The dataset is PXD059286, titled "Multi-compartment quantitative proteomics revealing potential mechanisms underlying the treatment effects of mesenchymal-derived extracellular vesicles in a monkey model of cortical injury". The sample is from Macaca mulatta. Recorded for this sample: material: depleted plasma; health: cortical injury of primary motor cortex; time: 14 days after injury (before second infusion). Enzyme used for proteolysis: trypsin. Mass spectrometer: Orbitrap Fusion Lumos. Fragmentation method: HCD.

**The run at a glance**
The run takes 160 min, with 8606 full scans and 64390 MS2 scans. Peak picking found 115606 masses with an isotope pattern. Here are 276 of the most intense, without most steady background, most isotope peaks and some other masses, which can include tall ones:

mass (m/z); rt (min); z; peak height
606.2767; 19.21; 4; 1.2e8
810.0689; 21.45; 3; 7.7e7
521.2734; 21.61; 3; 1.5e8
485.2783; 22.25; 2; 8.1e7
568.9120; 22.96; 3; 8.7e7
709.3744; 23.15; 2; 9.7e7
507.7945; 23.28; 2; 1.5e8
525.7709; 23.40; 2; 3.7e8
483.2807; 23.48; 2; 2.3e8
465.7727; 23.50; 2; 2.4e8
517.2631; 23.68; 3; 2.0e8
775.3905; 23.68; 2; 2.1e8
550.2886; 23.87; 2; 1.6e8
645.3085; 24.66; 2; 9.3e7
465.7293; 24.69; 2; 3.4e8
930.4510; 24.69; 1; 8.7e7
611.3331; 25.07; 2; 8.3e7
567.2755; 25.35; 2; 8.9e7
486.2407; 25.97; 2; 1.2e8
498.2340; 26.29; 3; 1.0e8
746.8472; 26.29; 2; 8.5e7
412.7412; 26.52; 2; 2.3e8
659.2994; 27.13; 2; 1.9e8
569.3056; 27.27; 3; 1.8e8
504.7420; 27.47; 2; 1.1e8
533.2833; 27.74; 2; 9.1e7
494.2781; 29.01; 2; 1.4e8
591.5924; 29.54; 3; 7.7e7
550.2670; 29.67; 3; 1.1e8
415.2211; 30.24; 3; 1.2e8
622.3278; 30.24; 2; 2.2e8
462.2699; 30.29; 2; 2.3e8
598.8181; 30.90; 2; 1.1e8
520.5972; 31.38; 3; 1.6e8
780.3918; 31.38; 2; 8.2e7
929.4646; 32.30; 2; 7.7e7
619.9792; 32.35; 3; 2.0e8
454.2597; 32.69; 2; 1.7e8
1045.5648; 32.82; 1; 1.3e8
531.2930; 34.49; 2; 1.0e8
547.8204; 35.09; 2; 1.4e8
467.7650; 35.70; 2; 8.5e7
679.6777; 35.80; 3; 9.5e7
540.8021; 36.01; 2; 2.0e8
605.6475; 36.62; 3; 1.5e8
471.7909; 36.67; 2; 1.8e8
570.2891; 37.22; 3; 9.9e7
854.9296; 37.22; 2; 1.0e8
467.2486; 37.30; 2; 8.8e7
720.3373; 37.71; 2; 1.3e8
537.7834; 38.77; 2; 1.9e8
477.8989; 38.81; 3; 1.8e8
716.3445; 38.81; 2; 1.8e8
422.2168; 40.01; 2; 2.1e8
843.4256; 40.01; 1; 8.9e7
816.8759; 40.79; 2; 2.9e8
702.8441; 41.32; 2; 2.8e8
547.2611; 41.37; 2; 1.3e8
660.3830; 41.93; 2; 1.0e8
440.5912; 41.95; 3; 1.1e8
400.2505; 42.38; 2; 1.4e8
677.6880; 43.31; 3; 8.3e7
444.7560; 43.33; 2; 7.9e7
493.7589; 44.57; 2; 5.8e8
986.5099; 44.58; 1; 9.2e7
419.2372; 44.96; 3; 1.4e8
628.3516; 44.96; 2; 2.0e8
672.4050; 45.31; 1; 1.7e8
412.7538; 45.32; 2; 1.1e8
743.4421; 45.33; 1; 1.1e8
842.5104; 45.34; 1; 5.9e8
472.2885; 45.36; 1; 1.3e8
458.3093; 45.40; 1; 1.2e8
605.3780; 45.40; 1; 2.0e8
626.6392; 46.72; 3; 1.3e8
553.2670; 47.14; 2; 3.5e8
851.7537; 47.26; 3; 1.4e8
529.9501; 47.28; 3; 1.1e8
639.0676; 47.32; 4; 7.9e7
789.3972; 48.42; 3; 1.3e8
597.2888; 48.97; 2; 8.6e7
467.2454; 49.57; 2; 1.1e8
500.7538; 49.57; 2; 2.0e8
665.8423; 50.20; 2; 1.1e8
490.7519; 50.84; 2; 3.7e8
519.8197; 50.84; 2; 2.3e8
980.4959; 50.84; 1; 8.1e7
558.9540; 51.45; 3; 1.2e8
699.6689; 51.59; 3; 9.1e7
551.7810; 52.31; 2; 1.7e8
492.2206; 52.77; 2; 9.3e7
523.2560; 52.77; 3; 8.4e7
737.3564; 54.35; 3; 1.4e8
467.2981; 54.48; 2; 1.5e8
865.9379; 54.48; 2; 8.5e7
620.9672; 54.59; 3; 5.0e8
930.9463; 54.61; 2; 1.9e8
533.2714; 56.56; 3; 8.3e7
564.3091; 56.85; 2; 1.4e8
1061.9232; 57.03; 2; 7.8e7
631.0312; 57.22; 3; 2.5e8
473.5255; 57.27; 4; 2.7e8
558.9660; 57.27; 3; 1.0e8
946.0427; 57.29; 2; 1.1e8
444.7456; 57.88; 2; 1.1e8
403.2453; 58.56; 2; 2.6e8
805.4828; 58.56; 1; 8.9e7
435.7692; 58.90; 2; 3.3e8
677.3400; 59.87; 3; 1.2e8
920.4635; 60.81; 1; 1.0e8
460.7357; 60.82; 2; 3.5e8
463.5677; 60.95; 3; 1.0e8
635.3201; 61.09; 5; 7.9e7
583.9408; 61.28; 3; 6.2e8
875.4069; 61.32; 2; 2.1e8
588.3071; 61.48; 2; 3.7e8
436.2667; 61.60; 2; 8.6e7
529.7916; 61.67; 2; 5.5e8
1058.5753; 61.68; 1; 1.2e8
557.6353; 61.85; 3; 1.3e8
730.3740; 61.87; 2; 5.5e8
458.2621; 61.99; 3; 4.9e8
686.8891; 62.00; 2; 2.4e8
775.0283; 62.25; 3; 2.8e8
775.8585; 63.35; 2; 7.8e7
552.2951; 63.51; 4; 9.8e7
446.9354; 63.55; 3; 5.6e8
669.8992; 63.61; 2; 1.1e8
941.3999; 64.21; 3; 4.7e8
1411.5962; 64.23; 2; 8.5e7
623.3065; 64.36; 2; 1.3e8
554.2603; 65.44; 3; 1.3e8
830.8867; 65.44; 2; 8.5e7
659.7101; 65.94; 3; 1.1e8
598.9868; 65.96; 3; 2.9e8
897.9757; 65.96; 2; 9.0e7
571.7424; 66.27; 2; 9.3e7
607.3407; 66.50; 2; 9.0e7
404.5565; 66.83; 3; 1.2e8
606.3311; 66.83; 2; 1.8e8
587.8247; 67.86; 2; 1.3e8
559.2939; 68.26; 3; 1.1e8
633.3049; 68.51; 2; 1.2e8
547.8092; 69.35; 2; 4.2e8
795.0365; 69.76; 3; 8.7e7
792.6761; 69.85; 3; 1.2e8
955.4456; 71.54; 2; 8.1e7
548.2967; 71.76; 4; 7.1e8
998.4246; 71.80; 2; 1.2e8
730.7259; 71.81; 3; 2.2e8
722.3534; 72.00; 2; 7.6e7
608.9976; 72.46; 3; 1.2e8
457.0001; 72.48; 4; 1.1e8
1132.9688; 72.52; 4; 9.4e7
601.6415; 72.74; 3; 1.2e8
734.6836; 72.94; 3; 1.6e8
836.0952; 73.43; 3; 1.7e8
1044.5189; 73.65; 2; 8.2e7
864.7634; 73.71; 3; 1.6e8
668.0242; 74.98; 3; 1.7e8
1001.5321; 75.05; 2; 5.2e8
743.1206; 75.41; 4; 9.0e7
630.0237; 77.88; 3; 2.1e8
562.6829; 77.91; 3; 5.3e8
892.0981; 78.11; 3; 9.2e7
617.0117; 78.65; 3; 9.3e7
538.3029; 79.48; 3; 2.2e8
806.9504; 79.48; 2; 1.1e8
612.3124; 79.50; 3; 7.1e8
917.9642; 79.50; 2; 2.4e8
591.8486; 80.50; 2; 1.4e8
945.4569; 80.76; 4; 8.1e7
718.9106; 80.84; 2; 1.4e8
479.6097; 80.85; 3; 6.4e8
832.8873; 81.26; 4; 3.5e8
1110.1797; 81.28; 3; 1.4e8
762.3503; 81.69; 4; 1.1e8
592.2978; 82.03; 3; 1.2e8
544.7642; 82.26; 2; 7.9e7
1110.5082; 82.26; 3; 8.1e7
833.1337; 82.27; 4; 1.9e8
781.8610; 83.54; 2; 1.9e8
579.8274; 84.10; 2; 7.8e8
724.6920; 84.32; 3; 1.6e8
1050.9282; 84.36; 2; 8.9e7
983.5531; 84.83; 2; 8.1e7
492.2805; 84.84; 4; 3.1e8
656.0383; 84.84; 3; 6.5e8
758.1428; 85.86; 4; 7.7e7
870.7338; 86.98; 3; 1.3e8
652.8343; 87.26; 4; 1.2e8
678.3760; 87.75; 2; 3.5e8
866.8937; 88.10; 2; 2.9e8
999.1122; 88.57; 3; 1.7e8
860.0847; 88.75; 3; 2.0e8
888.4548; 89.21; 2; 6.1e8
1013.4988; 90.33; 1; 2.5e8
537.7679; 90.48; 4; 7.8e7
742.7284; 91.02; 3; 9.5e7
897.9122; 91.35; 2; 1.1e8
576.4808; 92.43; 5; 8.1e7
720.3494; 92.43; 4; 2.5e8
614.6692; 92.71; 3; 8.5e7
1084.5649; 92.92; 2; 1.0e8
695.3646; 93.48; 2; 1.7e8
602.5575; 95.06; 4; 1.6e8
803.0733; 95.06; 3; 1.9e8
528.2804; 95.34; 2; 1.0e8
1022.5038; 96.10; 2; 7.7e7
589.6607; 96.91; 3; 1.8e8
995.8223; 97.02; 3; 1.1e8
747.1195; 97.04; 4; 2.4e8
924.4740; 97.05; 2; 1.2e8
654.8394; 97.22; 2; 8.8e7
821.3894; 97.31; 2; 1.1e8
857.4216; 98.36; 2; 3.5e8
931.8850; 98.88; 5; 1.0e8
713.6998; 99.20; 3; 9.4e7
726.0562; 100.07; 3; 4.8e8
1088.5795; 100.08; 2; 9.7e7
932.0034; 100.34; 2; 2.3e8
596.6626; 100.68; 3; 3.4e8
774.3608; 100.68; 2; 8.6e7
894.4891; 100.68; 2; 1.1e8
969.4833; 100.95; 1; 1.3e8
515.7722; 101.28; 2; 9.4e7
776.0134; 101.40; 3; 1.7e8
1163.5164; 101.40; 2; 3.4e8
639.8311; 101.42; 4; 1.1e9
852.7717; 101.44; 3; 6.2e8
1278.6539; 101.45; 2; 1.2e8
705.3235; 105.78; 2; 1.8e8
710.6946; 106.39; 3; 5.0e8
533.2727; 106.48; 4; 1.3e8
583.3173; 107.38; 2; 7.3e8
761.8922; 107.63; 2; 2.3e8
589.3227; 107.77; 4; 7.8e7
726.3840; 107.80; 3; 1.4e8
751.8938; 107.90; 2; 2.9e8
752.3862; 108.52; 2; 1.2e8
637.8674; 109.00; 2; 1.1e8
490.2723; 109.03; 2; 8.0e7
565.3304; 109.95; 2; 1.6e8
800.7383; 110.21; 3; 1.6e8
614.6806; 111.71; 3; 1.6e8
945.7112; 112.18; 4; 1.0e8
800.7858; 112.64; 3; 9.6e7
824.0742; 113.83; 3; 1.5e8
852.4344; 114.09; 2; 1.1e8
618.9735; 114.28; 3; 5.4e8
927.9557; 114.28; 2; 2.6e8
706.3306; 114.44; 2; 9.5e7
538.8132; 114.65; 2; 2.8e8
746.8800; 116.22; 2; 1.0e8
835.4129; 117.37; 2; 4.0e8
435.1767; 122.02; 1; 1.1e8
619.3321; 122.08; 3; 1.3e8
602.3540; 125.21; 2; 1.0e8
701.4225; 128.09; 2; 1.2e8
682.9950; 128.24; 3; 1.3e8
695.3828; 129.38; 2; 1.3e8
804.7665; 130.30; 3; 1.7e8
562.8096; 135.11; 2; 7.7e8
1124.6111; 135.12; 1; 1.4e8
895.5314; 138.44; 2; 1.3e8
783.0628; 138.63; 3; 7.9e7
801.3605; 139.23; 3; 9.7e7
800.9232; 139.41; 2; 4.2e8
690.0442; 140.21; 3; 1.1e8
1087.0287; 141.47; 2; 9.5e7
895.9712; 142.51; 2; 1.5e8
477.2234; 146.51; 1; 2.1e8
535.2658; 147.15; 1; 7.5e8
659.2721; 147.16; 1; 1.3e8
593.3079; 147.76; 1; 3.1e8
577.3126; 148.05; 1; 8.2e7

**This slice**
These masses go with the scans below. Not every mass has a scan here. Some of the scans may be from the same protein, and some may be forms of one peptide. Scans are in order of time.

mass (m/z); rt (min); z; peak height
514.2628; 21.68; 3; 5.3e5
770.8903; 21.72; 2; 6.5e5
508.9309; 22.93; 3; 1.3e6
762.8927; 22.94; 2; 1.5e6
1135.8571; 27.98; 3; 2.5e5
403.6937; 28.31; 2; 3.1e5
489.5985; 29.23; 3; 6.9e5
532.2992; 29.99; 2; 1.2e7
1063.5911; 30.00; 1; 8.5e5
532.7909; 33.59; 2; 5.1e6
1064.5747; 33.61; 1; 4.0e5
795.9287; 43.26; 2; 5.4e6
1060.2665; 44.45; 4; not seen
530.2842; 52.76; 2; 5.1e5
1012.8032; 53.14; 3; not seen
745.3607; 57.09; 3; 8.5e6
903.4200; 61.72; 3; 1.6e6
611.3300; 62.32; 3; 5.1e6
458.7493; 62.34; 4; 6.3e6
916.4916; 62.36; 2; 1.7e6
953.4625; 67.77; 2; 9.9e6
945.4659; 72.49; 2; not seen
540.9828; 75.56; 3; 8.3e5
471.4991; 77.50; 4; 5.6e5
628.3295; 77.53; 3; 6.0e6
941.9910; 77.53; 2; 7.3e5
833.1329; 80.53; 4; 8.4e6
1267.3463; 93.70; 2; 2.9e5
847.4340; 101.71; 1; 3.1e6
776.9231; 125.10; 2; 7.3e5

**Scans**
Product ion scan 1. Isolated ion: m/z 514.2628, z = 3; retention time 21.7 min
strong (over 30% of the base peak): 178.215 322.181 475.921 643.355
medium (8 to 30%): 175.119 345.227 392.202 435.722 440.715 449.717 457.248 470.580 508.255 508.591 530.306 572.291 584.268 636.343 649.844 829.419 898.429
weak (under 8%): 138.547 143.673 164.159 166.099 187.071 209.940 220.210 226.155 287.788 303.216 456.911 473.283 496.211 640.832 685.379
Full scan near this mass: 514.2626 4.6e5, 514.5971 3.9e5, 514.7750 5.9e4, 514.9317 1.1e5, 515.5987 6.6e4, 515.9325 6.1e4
Rank 1: DGPKGEKGEP(ox)GQGLR
P(correct): 0.90
Source protein: Mannose-binding protein C (MBL1, A0A5F7ZTL1)
Assignments: 175.119 y1, 187.071 GE internal, 226.155 PK internal, 322.181 y6^2, 345.227 y3, 440.715 b9-18^2, 449.717 b9^2, 456.911 y13^3, 457.248 y13^3+i, 473.283 y4, 475.921 y14^3, 508.255 p-18^3, 508.591 p-17^3, 530.306 y5, 572.291 y11^2, 584.268 b6, 636.343 y12^2, 643.355 y6, 829.419 y8, 898.429 b9

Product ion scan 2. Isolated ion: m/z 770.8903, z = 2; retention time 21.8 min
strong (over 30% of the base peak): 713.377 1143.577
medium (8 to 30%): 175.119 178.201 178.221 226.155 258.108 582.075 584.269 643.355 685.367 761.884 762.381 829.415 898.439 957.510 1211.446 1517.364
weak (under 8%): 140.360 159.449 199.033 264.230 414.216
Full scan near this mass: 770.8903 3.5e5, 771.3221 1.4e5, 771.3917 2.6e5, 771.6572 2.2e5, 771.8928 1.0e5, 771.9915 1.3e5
Rank 1: DGPKGEKGEP(ox)GQGLR
P(correct): 0.35
Source protein: Mannose-binding protein C (MBL1, A0A5F7ZTL1), if the peptide is right
Assignments: 175.119 y1, 226.155 PK internal, 584.269 b6, 643.355 y6, 713.377 y14^2, 761.884 p-18^2, 762.381 p-17^2, 829.415 y8, 898.439 b9, 957.510 y9, 1143.577 y11

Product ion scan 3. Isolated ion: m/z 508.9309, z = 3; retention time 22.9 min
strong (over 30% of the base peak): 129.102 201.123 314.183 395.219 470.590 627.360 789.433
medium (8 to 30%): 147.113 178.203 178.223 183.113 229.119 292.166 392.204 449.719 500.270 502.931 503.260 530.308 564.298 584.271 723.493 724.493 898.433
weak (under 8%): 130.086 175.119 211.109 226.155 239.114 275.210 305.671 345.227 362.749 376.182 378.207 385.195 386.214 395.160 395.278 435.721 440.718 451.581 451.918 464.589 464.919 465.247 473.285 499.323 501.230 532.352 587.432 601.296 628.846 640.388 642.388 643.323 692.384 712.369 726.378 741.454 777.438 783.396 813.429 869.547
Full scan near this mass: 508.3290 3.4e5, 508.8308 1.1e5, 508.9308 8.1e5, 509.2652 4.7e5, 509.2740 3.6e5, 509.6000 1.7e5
Relative to scan 1, this peptide measures about 16.00 Da lighter. Shared peaks include that scan's b6, b9, b9^2, y1, y3, y4 and y5. Moved by the same mass, divided by the ion's charge: scan 1's y6 to 627.360, y6^2 to 314.183, y8 to 813.429, y11^2 to 564.298, y13^3 to 451.581.
Rank 1: DGPKGEKGEPGQGLR
P(correct): 0.99
Source protein: Mannose-binding protein C (MBL1, A0A5F7ZTL1)
Assignments: 175.119 y1, 305.671 y6-17^2, 314.183 y6^2, 345.227 y3, 385.195 b8^2, 440.718 b9-18^2, 449.719 b9^2, 451.581 y13^3, 451.918 y13^3+i, 470.590 y14^3, 473.285 y4, 502.931 p-18^3, 503.260 p-17^3, 530.308 y5, 564.298 y11^2, 584.271 b6, 627.360 y6, 712.369 b7, 813.429 y8, 898.433 b9

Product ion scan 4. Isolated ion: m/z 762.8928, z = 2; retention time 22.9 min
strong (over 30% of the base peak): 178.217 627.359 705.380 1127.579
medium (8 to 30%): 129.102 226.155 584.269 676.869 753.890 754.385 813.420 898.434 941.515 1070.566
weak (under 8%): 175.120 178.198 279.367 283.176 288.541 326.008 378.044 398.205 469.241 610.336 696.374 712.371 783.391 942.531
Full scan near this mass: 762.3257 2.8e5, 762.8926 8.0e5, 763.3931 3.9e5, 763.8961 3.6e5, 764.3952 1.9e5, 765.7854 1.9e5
Same neutral mass as scan 3, in a different charge state and at about the same time. Shared peaks include that scan's b6, b7, b9, y1, y6 and y8.
Rank 1: DGPKGEKGEPGQGLR
P(correct): 0.99
Source protein: Mannose-binding protein C (MBL1, A0A5F7ZTL1)
Assignments: 175.120 y1, 226.155 PK internal, 283.176 GPK internal, 398.205 b4, 584.269 b6, 610.336 y6-17, 627.359 y6, 676.869 y13^2, 696.374 y14-18^2, 705.380 y14^2, 712.371 b7, 753.890 p-18^2, 754.385 p-17^2, 813.420 y8, 898.434 b9, 941.515 y9, 1070.566 y10, 1127.579 y11

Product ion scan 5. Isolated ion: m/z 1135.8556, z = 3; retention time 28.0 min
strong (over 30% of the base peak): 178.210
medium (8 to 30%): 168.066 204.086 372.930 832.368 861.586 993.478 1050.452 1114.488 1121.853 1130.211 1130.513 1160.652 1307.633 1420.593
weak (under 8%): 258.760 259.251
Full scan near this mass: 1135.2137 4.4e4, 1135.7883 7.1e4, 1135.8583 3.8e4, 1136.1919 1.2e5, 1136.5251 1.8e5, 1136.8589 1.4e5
Rank 1: none found

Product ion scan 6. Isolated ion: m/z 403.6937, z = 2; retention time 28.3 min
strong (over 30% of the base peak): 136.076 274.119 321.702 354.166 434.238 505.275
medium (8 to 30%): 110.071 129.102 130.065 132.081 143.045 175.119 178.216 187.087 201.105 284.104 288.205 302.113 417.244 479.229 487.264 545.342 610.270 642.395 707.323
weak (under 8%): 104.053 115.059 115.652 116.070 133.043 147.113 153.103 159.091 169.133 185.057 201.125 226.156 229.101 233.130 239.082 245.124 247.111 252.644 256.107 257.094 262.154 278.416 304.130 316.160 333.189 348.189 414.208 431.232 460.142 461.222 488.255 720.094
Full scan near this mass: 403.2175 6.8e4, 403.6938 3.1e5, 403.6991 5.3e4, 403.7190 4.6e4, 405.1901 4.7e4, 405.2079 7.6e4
Rank 1: DWATASR
P(correct): 0.99
Source protein: Corticosteroid-binding globulin (SERPINA6, F7F6V9)
Assignments: 159.091 immonium W, 175.119 y1, 245.124 y2-17, 262.154 y2, 274.119 a2, 284.104 b2-18, 302.113 b2, 316.160 y3-17, 333.189 y3, 434.238 y4, 487.264 y5-18, 505.275 y5
Likely also present: VPMMNSK, 2+, precursor 403.70. Ions: 147.113 y1, 348.189 y3, 479.229 y4, 610.270 y5, 707.323 y6

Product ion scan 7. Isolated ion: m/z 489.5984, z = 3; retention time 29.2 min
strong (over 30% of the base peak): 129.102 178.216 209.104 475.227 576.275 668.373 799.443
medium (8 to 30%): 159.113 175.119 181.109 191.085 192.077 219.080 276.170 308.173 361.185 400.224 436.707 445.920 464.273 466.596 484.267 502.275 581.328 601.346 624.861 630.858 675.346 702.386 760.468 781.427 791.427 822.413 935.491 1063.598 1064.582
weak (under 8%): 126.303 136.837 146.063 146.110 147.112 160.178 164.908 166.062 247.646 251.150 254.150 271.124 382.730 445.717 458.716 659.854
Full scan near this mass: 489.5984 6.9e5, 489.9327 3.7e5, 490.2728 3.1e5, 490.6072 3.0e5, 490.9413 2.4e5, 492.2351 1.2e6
Rank 1: MSGKKLFVTNGER
P(correct): 0.99
Source protein: Mannose-binding protein C (MBL1, A0A5F7ZTL1)
Assignments: 175.119 y1, 191.085 a2, 219.080 b2, 361.185 y3, 445.920 y12^3, 475.227 y4, 576.275 y5, 624.861 y11^2, 659.854 y12-17^2, 668.373 y12^2, 675.346 y6, 822.413 y7, 935.491 y8, 1063.598 y9
Likely also present: AHVSFKPTVAQQR, 3+, precursor 490.27. Ions: 209.104 b2, 308.173 b3, 502.275 y4, 601.346 y5, 702.386 y6, 799.443 y7

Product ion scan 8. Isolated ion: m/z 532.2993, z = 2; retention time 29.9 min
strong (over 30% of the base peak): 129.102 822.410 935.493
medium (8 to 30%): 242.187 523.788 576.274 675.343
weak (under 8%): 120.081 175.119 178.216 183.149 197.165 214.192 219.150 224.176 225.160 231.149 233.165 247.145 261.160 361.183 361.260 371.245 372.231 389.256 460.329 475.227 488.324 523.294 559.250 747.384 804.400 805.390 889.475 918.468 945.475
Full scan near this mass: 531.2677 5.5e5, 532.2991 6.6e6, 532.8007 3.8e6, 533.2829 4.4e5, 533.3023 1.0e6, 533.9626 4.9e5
Compared with scan 7, the neutral mass is about 403.19 Da lighter. Recurring here: scan 7's y1, y3, y4, y5, y6, y7 and y8.
Rank 1: KLFVTNGER
P(correct): 0.99
Source protein: Mannose-binding protein C (MBL1, A0A5F7ZTL1)
Assignments: 120.081 immonium F, 175.119 y1, 214.192 a2, 219.150 FV-28 internal, 224.176 b2-18, 225.160 b2-17, 233.165 LF-28 internal, 242.187 b2, 247.145 FV internal, 261.160 LF internal, 361.183 y3, 361.260 a3, 371.245 b3-18, 372.231 b3-17, 389.256 b3, 460.329 a4, 475.227 y4, 488.324 b4, 523.294 p-18^2, 523.788 p-17^2, 559.250 y5-17, 576.274 y5, 675.343 y6, 804.400 y7-18, 805.390 y7-17, 822.410 y7, 889.475 b8, 918.468 y8-17, 935.493 y8

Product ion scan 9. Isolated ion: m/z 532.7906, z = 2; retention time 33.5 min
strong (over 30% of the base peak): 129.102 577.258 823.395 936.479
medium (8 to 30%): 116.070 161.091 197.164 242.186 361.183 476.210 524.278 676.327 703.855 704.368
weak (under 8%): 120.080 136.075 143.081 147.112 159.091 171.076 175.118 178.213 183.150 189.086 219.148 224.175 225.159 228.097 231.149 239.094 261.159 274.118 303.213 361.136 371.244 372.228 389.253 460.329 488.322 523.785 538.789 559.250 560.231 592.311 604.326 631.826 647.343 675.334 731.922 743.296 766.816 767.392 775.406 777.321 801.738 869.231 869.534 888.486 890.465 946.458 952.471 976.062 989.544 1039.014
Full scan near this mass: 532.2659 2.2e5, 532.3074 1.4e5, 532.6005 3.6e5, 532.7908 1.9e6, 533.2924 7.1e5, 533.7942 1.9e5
Against scan 8, the neutral mass is about 0.98 Da heavier. The peaks in common include that scan's b2, b3, b4, y1 and y3. Shifted by that mass: scan 8's b8 to 890.465, y4 to 476.210, y5 to 577.258, y6 to 676.327, y7 to 823.395.
Rank 1: KLFVTN(deam)GER
P(correct): 0.99
Source protein: Mannose-binding protein C (MBL1, A0A5F7ZTL1)
Assignments: 120.080 immonium F, 175.118 y1, 224.175 b2-18, 225.159 b2-17, 242.186 b2, 261.159 LF internal, 361.183 y3, 371.244 b3-18, 372.228 b3-17, 389.253 b3, 460.329 a4, 476.210 y4, 488.322 b4, 523.785 p-18^2, 524.278 p-17^2, 559.250 y5-18, 560.231 y5-17, 577.258 y5, 676.327 y6, 823.395 y7, 890.465 b8, 936.479 y8

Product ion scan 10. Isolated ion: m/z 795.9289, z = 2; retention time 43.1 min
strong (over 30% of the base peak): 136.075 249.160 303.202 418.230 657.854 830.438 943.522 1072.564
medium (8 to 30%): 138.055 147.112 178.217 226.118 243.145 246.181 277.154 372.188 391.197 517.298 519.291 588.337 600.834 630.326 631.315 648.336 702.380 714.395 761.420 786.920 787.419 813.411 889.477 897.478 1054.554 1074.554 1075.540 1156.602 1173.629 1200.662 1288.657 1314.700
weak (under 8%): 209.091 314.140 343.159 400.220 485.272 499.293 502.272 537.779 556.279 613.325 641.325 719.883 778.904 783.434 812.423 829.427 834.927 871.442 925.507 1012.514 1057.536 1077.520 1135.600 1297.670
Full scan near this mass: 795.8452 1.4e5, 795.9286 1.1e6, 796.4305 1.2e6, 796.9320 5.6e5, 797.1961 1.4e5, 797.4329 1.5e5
Rank 1: GAGIKQIYAGDVDVGK
P(correct): 0.90
Source protein: Cytidine and dCMP deaminase domain-containing protein 1 (CDADC1, F6ZM52)
Assignments: 136.075 immonium Y, 147.112 y1, 303.202 y3, 343.159 AGDV internal, 372.188 y8-17^2, 400.220 y4-18, 418.230 y4, 499.293 y5-18, 517.298 y5, 537.779 b11^2, 786.920 p-18^2, 787.419 p-17^2, 1057.536 b11-17, 1074.554 b11, 1156.602 b12-17, 1173.629 b12, 1288.657 b13

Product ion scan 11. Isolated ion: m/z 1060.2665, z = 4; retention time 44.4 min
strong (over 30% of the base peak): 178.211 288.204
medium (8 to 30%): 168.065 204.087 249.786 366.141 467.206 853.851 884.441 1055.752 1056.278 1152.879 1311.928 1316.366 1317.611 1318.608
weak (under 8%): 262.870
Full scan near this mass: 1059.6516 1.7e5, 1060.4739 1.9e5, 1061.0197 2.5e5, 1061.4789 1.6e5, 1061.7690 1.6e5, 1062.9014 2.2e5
Rank 1: not identified

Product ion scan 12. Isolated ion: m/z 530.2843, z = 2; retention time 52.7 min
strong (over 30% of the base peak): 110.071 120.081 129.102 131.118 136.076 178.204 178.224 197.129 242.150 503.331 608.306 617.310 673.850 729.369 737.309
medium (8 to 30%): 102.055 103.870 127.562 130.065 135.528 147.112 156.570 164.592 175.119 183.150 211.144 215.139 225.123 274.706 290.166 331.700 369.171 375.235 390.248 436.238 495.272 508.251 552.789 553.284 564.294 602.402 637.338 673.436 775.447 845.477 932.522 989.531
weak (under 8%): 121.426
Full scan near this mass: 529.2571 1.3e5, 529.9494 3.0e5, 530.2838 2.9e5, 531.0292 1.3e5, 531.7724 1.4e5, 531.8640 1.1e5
Rank 1: unidentified
Seems to contain ions of: IQIEDGSGDAVLSRK, 3+, precursor 529.95. Ions: 147.112 y1, 242.150 b2, 390.248 y3, 503.331 y4, 602.402 y5, 673.436 y6, 932.522 y9, 989.531 y10

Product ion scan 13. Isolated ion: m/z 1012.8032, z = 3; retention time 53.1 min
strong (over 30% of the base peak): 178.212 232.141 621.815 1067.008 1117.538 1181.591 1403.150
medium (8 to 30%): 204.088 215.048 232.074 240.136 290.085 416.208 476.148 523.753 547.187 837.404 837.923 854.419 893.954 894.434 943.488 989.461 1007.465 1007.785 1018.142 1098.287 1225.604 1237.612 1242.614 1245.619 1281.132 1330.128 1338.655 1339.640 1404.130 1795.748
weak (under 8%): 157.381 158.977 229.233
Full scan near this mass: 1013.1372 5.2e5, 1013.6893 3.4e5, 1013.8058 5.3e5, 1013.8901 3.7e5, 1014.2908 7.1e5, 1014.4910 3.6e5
Rank 1: AC(cam)EDAQKTC(cam)SVITC(cam)GIPVTNGTP(ox)GRDGR
P(correct): 0.65
Source protein: Mannose-binding protein C (MBL1, A0A5F7ZTL1), if the peptide is right
Assignments: 232.074 b2, 232.141 y2, 416.208 y8^2, 476.148 b4, 523.753 y10^2, 547.187 b5, 621.815 y12^2, 837.404 y16^2, 893.954 y17^2, 943.488 y18^2, 1067.008 y20^2, 1117.538 y21^2, 1181.591 y22^2, 1225.604 y12-17, 1242.614 y12, 1245.619 y23^2, 1281.132 y24^2, 1330.128 y25-17^2, 1338.655 y25^2, 1403.150 b26^2

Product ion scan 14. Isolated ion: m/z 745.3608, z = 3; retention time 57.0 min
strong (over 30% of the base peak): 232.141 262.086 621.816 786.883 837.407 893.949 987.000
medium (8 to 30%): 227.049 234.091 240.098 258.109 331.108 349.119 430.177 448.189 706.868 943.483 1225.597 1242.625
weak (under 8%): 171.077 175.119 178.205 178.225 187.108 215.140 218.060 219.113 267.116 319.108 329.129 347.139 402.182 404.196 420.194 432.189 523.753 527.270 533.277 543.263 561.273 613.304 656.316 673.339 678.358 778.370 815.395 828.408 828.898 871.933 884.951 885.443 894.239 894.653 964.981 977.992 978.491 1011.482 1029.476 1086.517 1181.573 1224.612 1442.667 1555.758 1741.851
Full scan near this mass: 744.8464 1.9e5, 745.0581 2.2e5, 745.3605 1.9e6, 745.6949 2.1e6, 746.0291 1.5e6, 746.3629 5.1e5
Rank 1: TC(cam)SVITC(cam)GIPVTNGTP(ox)GRDGR
P(correct): 0.70
Source protein: Mannose-binding protein C (MBL1, A0A5F7ZTL1), if the peptide is right
Assignments: 171.077 P(ox)G internal, 175.119 y1, 187.108 SV internal, 215.140 IT internal, 218.060 C(cam)G internal, 232.141 y2, 234.091 a2, 262.086 b2, 319.108 TC(cam)G internal, 329.129 C(cam)SV-18 internal, 331.108 b3-18, 347.139 C(cam)SV internal, 349.119 b3, 420.194 a4, 430.177 b4-18, 432.189 ITC(cam)G internal, 448.189 b4, 523.753 y10^2, 533.277 a5, 543.263 b5-18, 561.273 b5, 613.304 y12-17^2, 621.816 y12^2, 656.316 y6-17, 673.339 y6, 678.358 y13^2, 706.868 y14^2, 778.370 y15-17^2, 786.883 y15^2, 828.408 y16-18^2, 828.898 y16-17^2, 837.407 y16^2, 884.951 y17-18^2, 885.443 y17-17^2, 893.949 y17^2, 943.483 y18^2, 977.992 y19-18^2, 978.491 y19-17^2, 987.000 y19^2, 1029.476 y10-17, 1224.612 y12-18, 1225.597 y12-17, 1242.625 y12

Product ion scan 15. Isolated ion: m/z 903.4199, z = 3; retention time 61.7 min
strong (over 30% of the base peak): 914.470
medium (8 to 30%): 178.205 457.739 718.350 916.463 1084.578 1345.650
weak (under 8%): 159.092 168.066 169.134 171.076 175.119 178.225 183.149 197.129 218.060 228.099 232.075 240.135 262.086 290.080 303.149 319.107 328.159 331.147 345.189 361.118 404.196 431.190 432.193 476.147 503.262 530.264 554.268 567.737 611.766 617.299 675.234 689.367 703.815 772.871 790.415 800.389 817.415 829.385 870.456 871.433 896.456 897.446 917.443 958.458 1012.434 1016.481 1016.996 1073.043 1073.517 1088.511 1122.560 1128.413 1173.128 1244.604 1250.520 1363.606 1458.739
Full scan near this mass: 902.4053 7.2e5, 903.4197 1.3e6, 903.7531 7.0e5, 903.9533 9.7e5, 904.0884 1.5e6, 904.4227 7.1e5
Rank 1: AC(cam)EDAQKTC(cam)SVITC(cam)GIPVTNGTP(ox)GR
P(correct): 0.75
Source protein: Mannose-binding protein C (MBL1, A0A5F7ZTL1), if the peptide is right
Assignments: 169.134 PV-28 internal, 171.076 P(ox)G internal, 175.119 y1, 197.129 PV internal, 218.060 C(cam)G internal, 232.075 b2, 262.086 TC(cam) internal, 290.080 C(cam)E internal, 319.107 TC(cam)G internal, 328.159 y3-17, 331.147 C(cam)GI internal, 345.189 y3, 361.118 b3, 432.193 ITC(cam)G internal, 457.739 y9^2, 476.147 b4, 503.262 y5, 617.299 y6, 675.234 b6, 718.350 y7, 800.389 y8-17, 817.415 y8, 896.456 y9-18, 897.446 y9-17, 914.470 y9, 1073.043 y20-17^2, 1084.578 y11, 1244.604 y12, 1250.520 b11, 1345.650 y13, 1363.606 b12, 1458.739 y14

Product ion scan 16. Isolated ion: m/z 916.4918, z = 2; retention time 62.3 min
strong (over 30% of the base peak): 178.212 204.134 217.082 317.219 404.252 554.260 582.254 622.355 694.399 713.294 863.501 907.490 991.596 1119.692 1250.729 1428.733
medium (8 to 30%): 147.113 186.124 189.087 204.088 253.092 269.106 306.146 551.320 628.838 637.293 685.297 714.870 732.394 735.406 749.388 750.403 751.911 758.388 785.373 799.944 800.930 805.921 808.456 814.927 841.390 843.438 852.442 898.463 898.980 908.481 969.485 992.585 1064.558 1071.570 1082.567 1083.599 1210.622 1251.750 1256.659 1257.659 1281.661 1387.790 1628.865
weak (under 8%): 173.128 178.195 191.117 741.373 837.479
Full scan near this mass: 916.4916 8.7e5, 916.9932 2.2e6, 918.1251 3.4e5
Rank 1: SELDHMKKLQAFSLGK
P(correct): 0.99
Source protein: Mannose-binding protein C (MBL1, A0A5F7ZTL1)
Assignments: 147.113 y1, 186.124 y2-18, 189.087 a2, 204.134 y2, 217.082 b2, 253.092 DH internal, 269.106 HM internal, 306.146 AFS internal, 317.219 y3, 404.252 y4, 551.320 y5, 554.260 a5, 582.254 b5, 622.355 y6, 685.297 a6, 694.399 y12^2, 713.294 b6, 714.870 b12^2, 749.388 b13-18^2, 751.911 y13^2, 758.388 b13^2, 799.944 y14-17^2, 805.921 b14-18^2, 808.456 y14^2, 814.927 b14^2, 841.390 b7, 843.438 b15^2, 863.501 y8, 907.490 p-18^2, 969.485 b8, 991.596 y9, 1064.558 b9-18, 1082.567 b9, 1119.692 y10, 1210.622 b10, 1250.729 y11, 1281.661 b11, 1387.790 y12, 1428.733 b12, 1628.865 b14

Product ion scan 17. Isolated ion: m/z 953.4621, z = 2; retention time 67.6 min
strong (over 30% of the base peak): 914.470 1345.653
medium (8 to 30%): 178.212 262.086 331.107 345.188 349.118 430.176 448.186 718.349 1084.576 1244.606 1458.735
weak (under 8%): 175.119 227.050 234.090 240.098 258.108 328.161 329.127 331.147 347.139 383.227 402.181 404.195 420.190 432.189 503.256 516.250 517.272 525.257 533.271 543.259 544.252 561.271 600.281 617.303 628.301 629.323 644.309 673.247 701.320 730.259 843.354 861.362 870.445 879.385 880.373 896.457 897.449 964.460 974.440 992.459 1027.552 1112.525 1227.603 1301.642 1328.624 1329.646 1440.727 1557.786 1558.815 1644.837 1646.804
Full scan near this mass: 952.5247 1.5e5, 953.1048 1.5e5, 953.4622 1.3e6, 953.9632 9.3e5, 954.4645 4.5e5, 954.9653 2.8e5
Rank 1: TC(cam)SVITC(cam)GIPVTNGTP(ox)GR
P(correct): 0.75
Source protein: Mannose-binding protein C (MBL1, A0A5F7ZTL1), if the peptide is right
Assignments: 175.119 y1, 234.090 a2, 262.086 b2, 328.161 y3-17, 329.127 C(cam)SV-18 internal, 331.107 b3-18, 345.188 y3, 347.139 C(cam)SV internal, 349.118 b3, 420.190 a4, 430.176 b4-18, 432.189 ITC(cam)G internal, 448.186 b4, 503.256 y5, 543.259 b5-18, 561.271 b5, 617.303 y6, 644.309 b6-18, 701.320 y7-17, 718.349 y7, 861.362 b8-18, 896.457 y9-18, 897.449 y9-17, 914.470 y9, 964.460 a9, 974.440 b9-18, 992.459 b9, 1027.552 y10, 1084.576 y11, 1244.606 y12, 1328.624 y13-17, 1345.653 y13, 1440.727 y14-18, 1458.735 y14, 1644.837 y16

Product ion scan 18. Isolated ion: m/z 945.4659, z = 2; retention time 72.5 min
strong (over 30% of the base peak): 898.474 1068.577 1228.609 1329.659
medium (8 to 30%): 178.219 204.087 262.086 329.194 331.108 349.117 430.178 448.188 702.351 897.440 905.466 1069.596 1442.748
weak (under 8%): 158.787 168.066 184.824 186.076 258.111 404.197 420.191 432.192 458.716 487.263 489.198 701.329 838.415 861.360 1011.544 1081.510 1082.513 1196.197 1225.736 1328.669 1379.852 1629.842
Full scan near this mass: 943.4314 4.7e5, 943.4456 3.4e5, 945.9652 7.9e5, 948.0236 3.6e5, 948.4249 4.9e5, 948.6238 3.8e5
Rank 1: TC(cam)SVITC(cam)GIPVTNGTPGR
P(correct): 0.99
Source protein: Mannose-binding protein C (MBL1, A0A5F7ZTL1)
Assignments: 262.086 b2, 329.194 y3, 331.108 b3-18, 349.117 b3, 420.191 a4, 430.178 b4-18, 432.192 ITC(cam)G internal, 448.188 b4, 487.263 y5, 702.351 y7, 861.360 b8-18, 898.474 y9, 1068.577 y11, 1228.609 y12, 1329.659 y13, 1442.748 y14

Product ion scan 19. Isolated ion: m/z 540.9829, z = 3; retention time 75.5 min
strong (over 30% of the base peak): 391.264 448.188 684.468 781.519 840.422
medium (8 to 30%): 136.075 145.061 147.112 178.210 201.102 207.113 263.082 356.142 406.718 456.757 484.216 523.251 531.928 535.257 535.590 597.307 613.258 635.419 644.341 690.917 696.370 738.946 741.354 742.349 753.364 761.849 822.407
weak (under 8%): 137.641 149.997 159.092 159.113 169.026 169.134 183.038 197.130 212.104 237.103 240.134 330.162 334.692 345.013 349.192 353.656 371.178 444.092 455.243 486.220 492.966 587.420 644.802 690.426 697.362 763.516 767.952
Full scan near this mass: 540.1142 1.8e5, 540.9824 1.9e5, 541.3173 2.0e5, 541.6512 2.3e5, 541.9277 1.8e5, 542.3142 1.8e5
Rank 1: no peptide assigned

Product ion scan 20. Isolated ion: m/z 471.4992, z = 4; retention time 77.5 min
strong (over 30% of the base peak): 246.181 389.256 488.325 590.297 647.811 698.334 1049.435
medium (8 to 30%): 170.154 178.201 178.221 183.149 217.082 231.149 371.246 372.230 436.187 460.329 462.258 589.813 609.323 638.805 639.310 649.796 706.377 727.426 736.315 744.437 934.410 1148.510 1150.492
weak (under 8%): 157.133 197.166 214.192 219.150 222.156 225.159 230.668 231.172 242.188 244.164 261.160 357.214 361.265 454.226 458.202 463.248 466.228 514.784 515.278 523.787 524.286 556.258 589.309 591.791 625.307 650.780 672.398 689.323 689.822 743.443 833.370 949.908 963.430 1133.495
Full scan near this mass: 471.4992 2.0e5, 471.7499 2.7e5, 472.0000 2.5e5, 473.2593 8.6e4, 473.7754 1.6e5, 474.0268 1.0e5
Against scan 9, this peptide measures about 818.40 Da heavier. The peaks in common include scan 9's b2, b3 and b4.
Rank 1: KLFVTN(deam)GERMPFSEVK
P(correct): 0.99
Source protein: Mannose-binding protein C (MBL1, A0A5F7ZTL1)
Assignments: 214.192 a2, 217.082 TN(deam) internal, 225.159 b2-17, 242.188 b2, 246.181 y2, 261.160 LF internal, 357.214 y3-18, 361.265 a3, 371.246 b3-18, 372.230 b3-17, 389.256 b3, 458.202 N(deam)GER internal, 460.329 a4, 462.258 y4, 488.325 b4, 514.784 b9-18^2, 515.278 b9-17^2, 523.787 b9^2, 524.286 b9^2+i, 589.309 b10^2, 590.297 y10^2, 609.323 y5, 638.805 y11-18^2, 639.310 y11-18^2+i, 647.811 y11^2, 689.323 y12-18^2, 689.822 y12-17^2, 698.334 y12^2, 706.377 y6

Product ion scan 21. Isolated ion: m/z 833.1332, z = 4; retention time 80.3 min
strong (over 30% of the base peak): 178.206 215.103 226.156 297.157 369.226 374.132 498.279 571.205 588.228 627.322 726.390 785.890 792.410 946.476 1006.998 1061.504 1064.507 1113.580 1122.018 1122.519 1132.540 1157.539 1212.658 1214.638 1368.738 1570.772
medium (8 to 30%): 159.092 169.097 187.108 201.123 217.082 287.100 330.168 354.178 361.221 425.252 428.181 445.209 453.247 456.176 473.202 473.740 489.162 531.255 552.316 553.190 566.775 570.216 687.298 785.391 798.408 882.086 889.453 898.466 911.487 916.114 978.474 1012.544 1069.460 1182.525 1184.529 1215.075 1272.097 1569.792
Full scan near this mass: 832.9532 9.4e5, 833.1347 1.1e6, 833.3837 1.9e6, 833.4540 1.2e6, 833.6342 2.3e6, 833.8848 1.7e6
Rank 1: unassigned

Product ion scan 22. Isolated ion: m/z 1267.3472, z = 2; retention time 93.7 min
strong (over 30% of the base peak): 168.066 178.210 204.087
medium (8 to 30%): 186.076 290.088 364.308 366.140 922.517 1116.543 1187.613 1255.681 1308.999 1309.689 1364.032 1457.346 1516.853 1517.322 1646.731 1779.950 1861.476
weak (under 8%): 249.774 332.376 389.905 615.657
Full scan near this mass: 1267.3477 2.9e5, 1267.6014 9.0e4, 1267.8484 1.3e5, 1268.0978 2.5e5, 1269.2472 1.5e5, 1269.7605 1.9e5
Rank 1: no reliable match

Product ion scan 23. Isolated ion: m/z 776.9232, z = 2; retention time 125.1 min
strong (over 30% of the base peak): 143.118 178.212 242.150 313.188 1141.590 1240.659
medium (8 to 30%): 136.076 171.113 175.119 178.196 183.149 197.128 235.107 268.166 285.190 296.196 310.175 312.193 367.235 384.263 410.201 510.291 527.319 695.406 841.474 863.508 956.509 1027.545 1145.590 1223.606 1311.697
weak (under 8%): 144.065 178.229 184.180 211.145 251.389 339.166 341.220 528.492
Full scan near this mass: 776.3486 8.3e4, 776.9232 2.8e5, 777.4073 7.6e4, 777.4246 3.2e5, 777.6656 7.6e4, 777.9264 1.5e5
Rank 1: GLAAVNADFALSLYK
P(correct): 0.99
Source protein: Corticosteroid-binding globulin (SERPINA6, F7F6V9)
Assignments: 136.076 immonium Y, 143.118 a2, 171.113 b2, 242.150 b3, 285.190 a4, 310.175 y2, 313.188 b4, 510.291 y4, 956.509 y8, 1027.545 y9, 1141.590 y10, 1240.659 y11, 1311.697 y12

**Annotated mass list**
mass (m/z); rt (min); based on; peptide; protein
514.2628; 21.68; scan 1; DGPKGEKGEP(ox)GQGLR; MBL1
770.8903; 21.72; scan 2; DGPKGEKGEP(ox)GQGLR (only a guess); MBL1, if the peptide is right
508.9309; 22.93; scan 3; DGPKGEKGEPGQGLR; MBL1
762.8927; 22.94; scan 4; DGPKGEKGEPGQGLR; MBL1
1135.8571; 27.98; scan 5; unassigned; -
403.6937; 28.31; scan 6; DWATASR; SERPINA6
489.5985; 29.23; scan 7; MSGKKLFVTNGER; MBL1
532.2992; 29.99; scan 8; KLFVTNGER; MBL1
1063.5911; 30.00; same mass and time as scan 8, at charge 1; KLFVTNGER; MBL1
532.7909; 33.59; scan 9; KLFVTN(deam)GER; MBL1
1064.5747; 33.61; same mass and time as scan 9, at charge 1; KLFVTN(deam)GER; MBL1
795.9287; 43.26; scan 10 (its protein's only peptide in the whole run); GAGIKQIYAGDVDVGK; CDADC1 (rests on one peptide)
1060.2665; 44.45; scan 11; unassigned; -
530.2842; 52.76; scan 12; unassigned; -
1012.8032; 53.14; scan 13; AC(cam)EDAQKTC(cam)SVITC(cam)GIPVTNGTP(ox)GRDGR (uncertain); MBL1, if the peptide is right
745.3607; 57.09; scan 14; TC(cam)SVITC(cam)GIPVTNGTP(ox)GRDGR (uncertain); MBL1, if the peptide is right
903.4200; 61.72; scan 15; AC(cam)EDAQKTC(cam)SVITC(cam)GIPVTNGTP(ox)GR (uncertain); MBL1, if the peptide is right
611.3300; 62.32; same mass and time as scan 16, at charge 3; SELDHMKKLQAFSLGK; MBL1
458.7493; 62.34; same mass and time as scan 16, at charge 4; SELDHMKKLQAFSLGK; MBL1
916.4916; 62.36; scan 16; SELDHMKKLQAFSLGK; MBL1
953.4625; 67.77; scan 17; TC(cam)SVITC(cam)GIPVTNGTP(ox)GR (uncertain); MBL1, if the peptide is right
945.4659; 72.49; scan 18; TC(cam)SVITC(cam)GIPVTNGTPGR; MBL1
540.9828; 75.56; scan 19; unassigned; -
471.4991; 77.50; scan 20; KLFVTN(deam)GERMPFSEVK; MBL1
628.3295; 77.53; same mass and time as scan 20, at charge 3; KLFVTN(deam)GERMPFSEVK; MBL1
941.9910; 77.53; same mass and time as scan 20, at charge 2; KLFVTN(deam)GERMPFSEVK; MBL1
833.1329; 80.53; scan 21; unassigned; -
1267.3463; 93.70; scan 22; unassigned; -
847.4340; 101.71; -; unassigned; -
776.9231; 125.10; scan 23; GLAAVNADFALSLYK; SERPINA6

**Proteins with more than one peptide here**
- Scans 1, 3, 4, 7, 8, 9, 16, 18 and 20: 6 peptides of Mannose-binding protein C (MBL1, A0A5F7ZTL1). These scans cover residues 31-48, 52-66 and 118-153 of its 275 residues. Scans 2, 13, 14, 15 and 17 may belong here too.
- Scans 6 and 23: 2 peptides of Corticosteroid-binding globulin (SERPINA6, F7F6V9). These scans cover residues 38-52 and 162-168 of its 404 residues.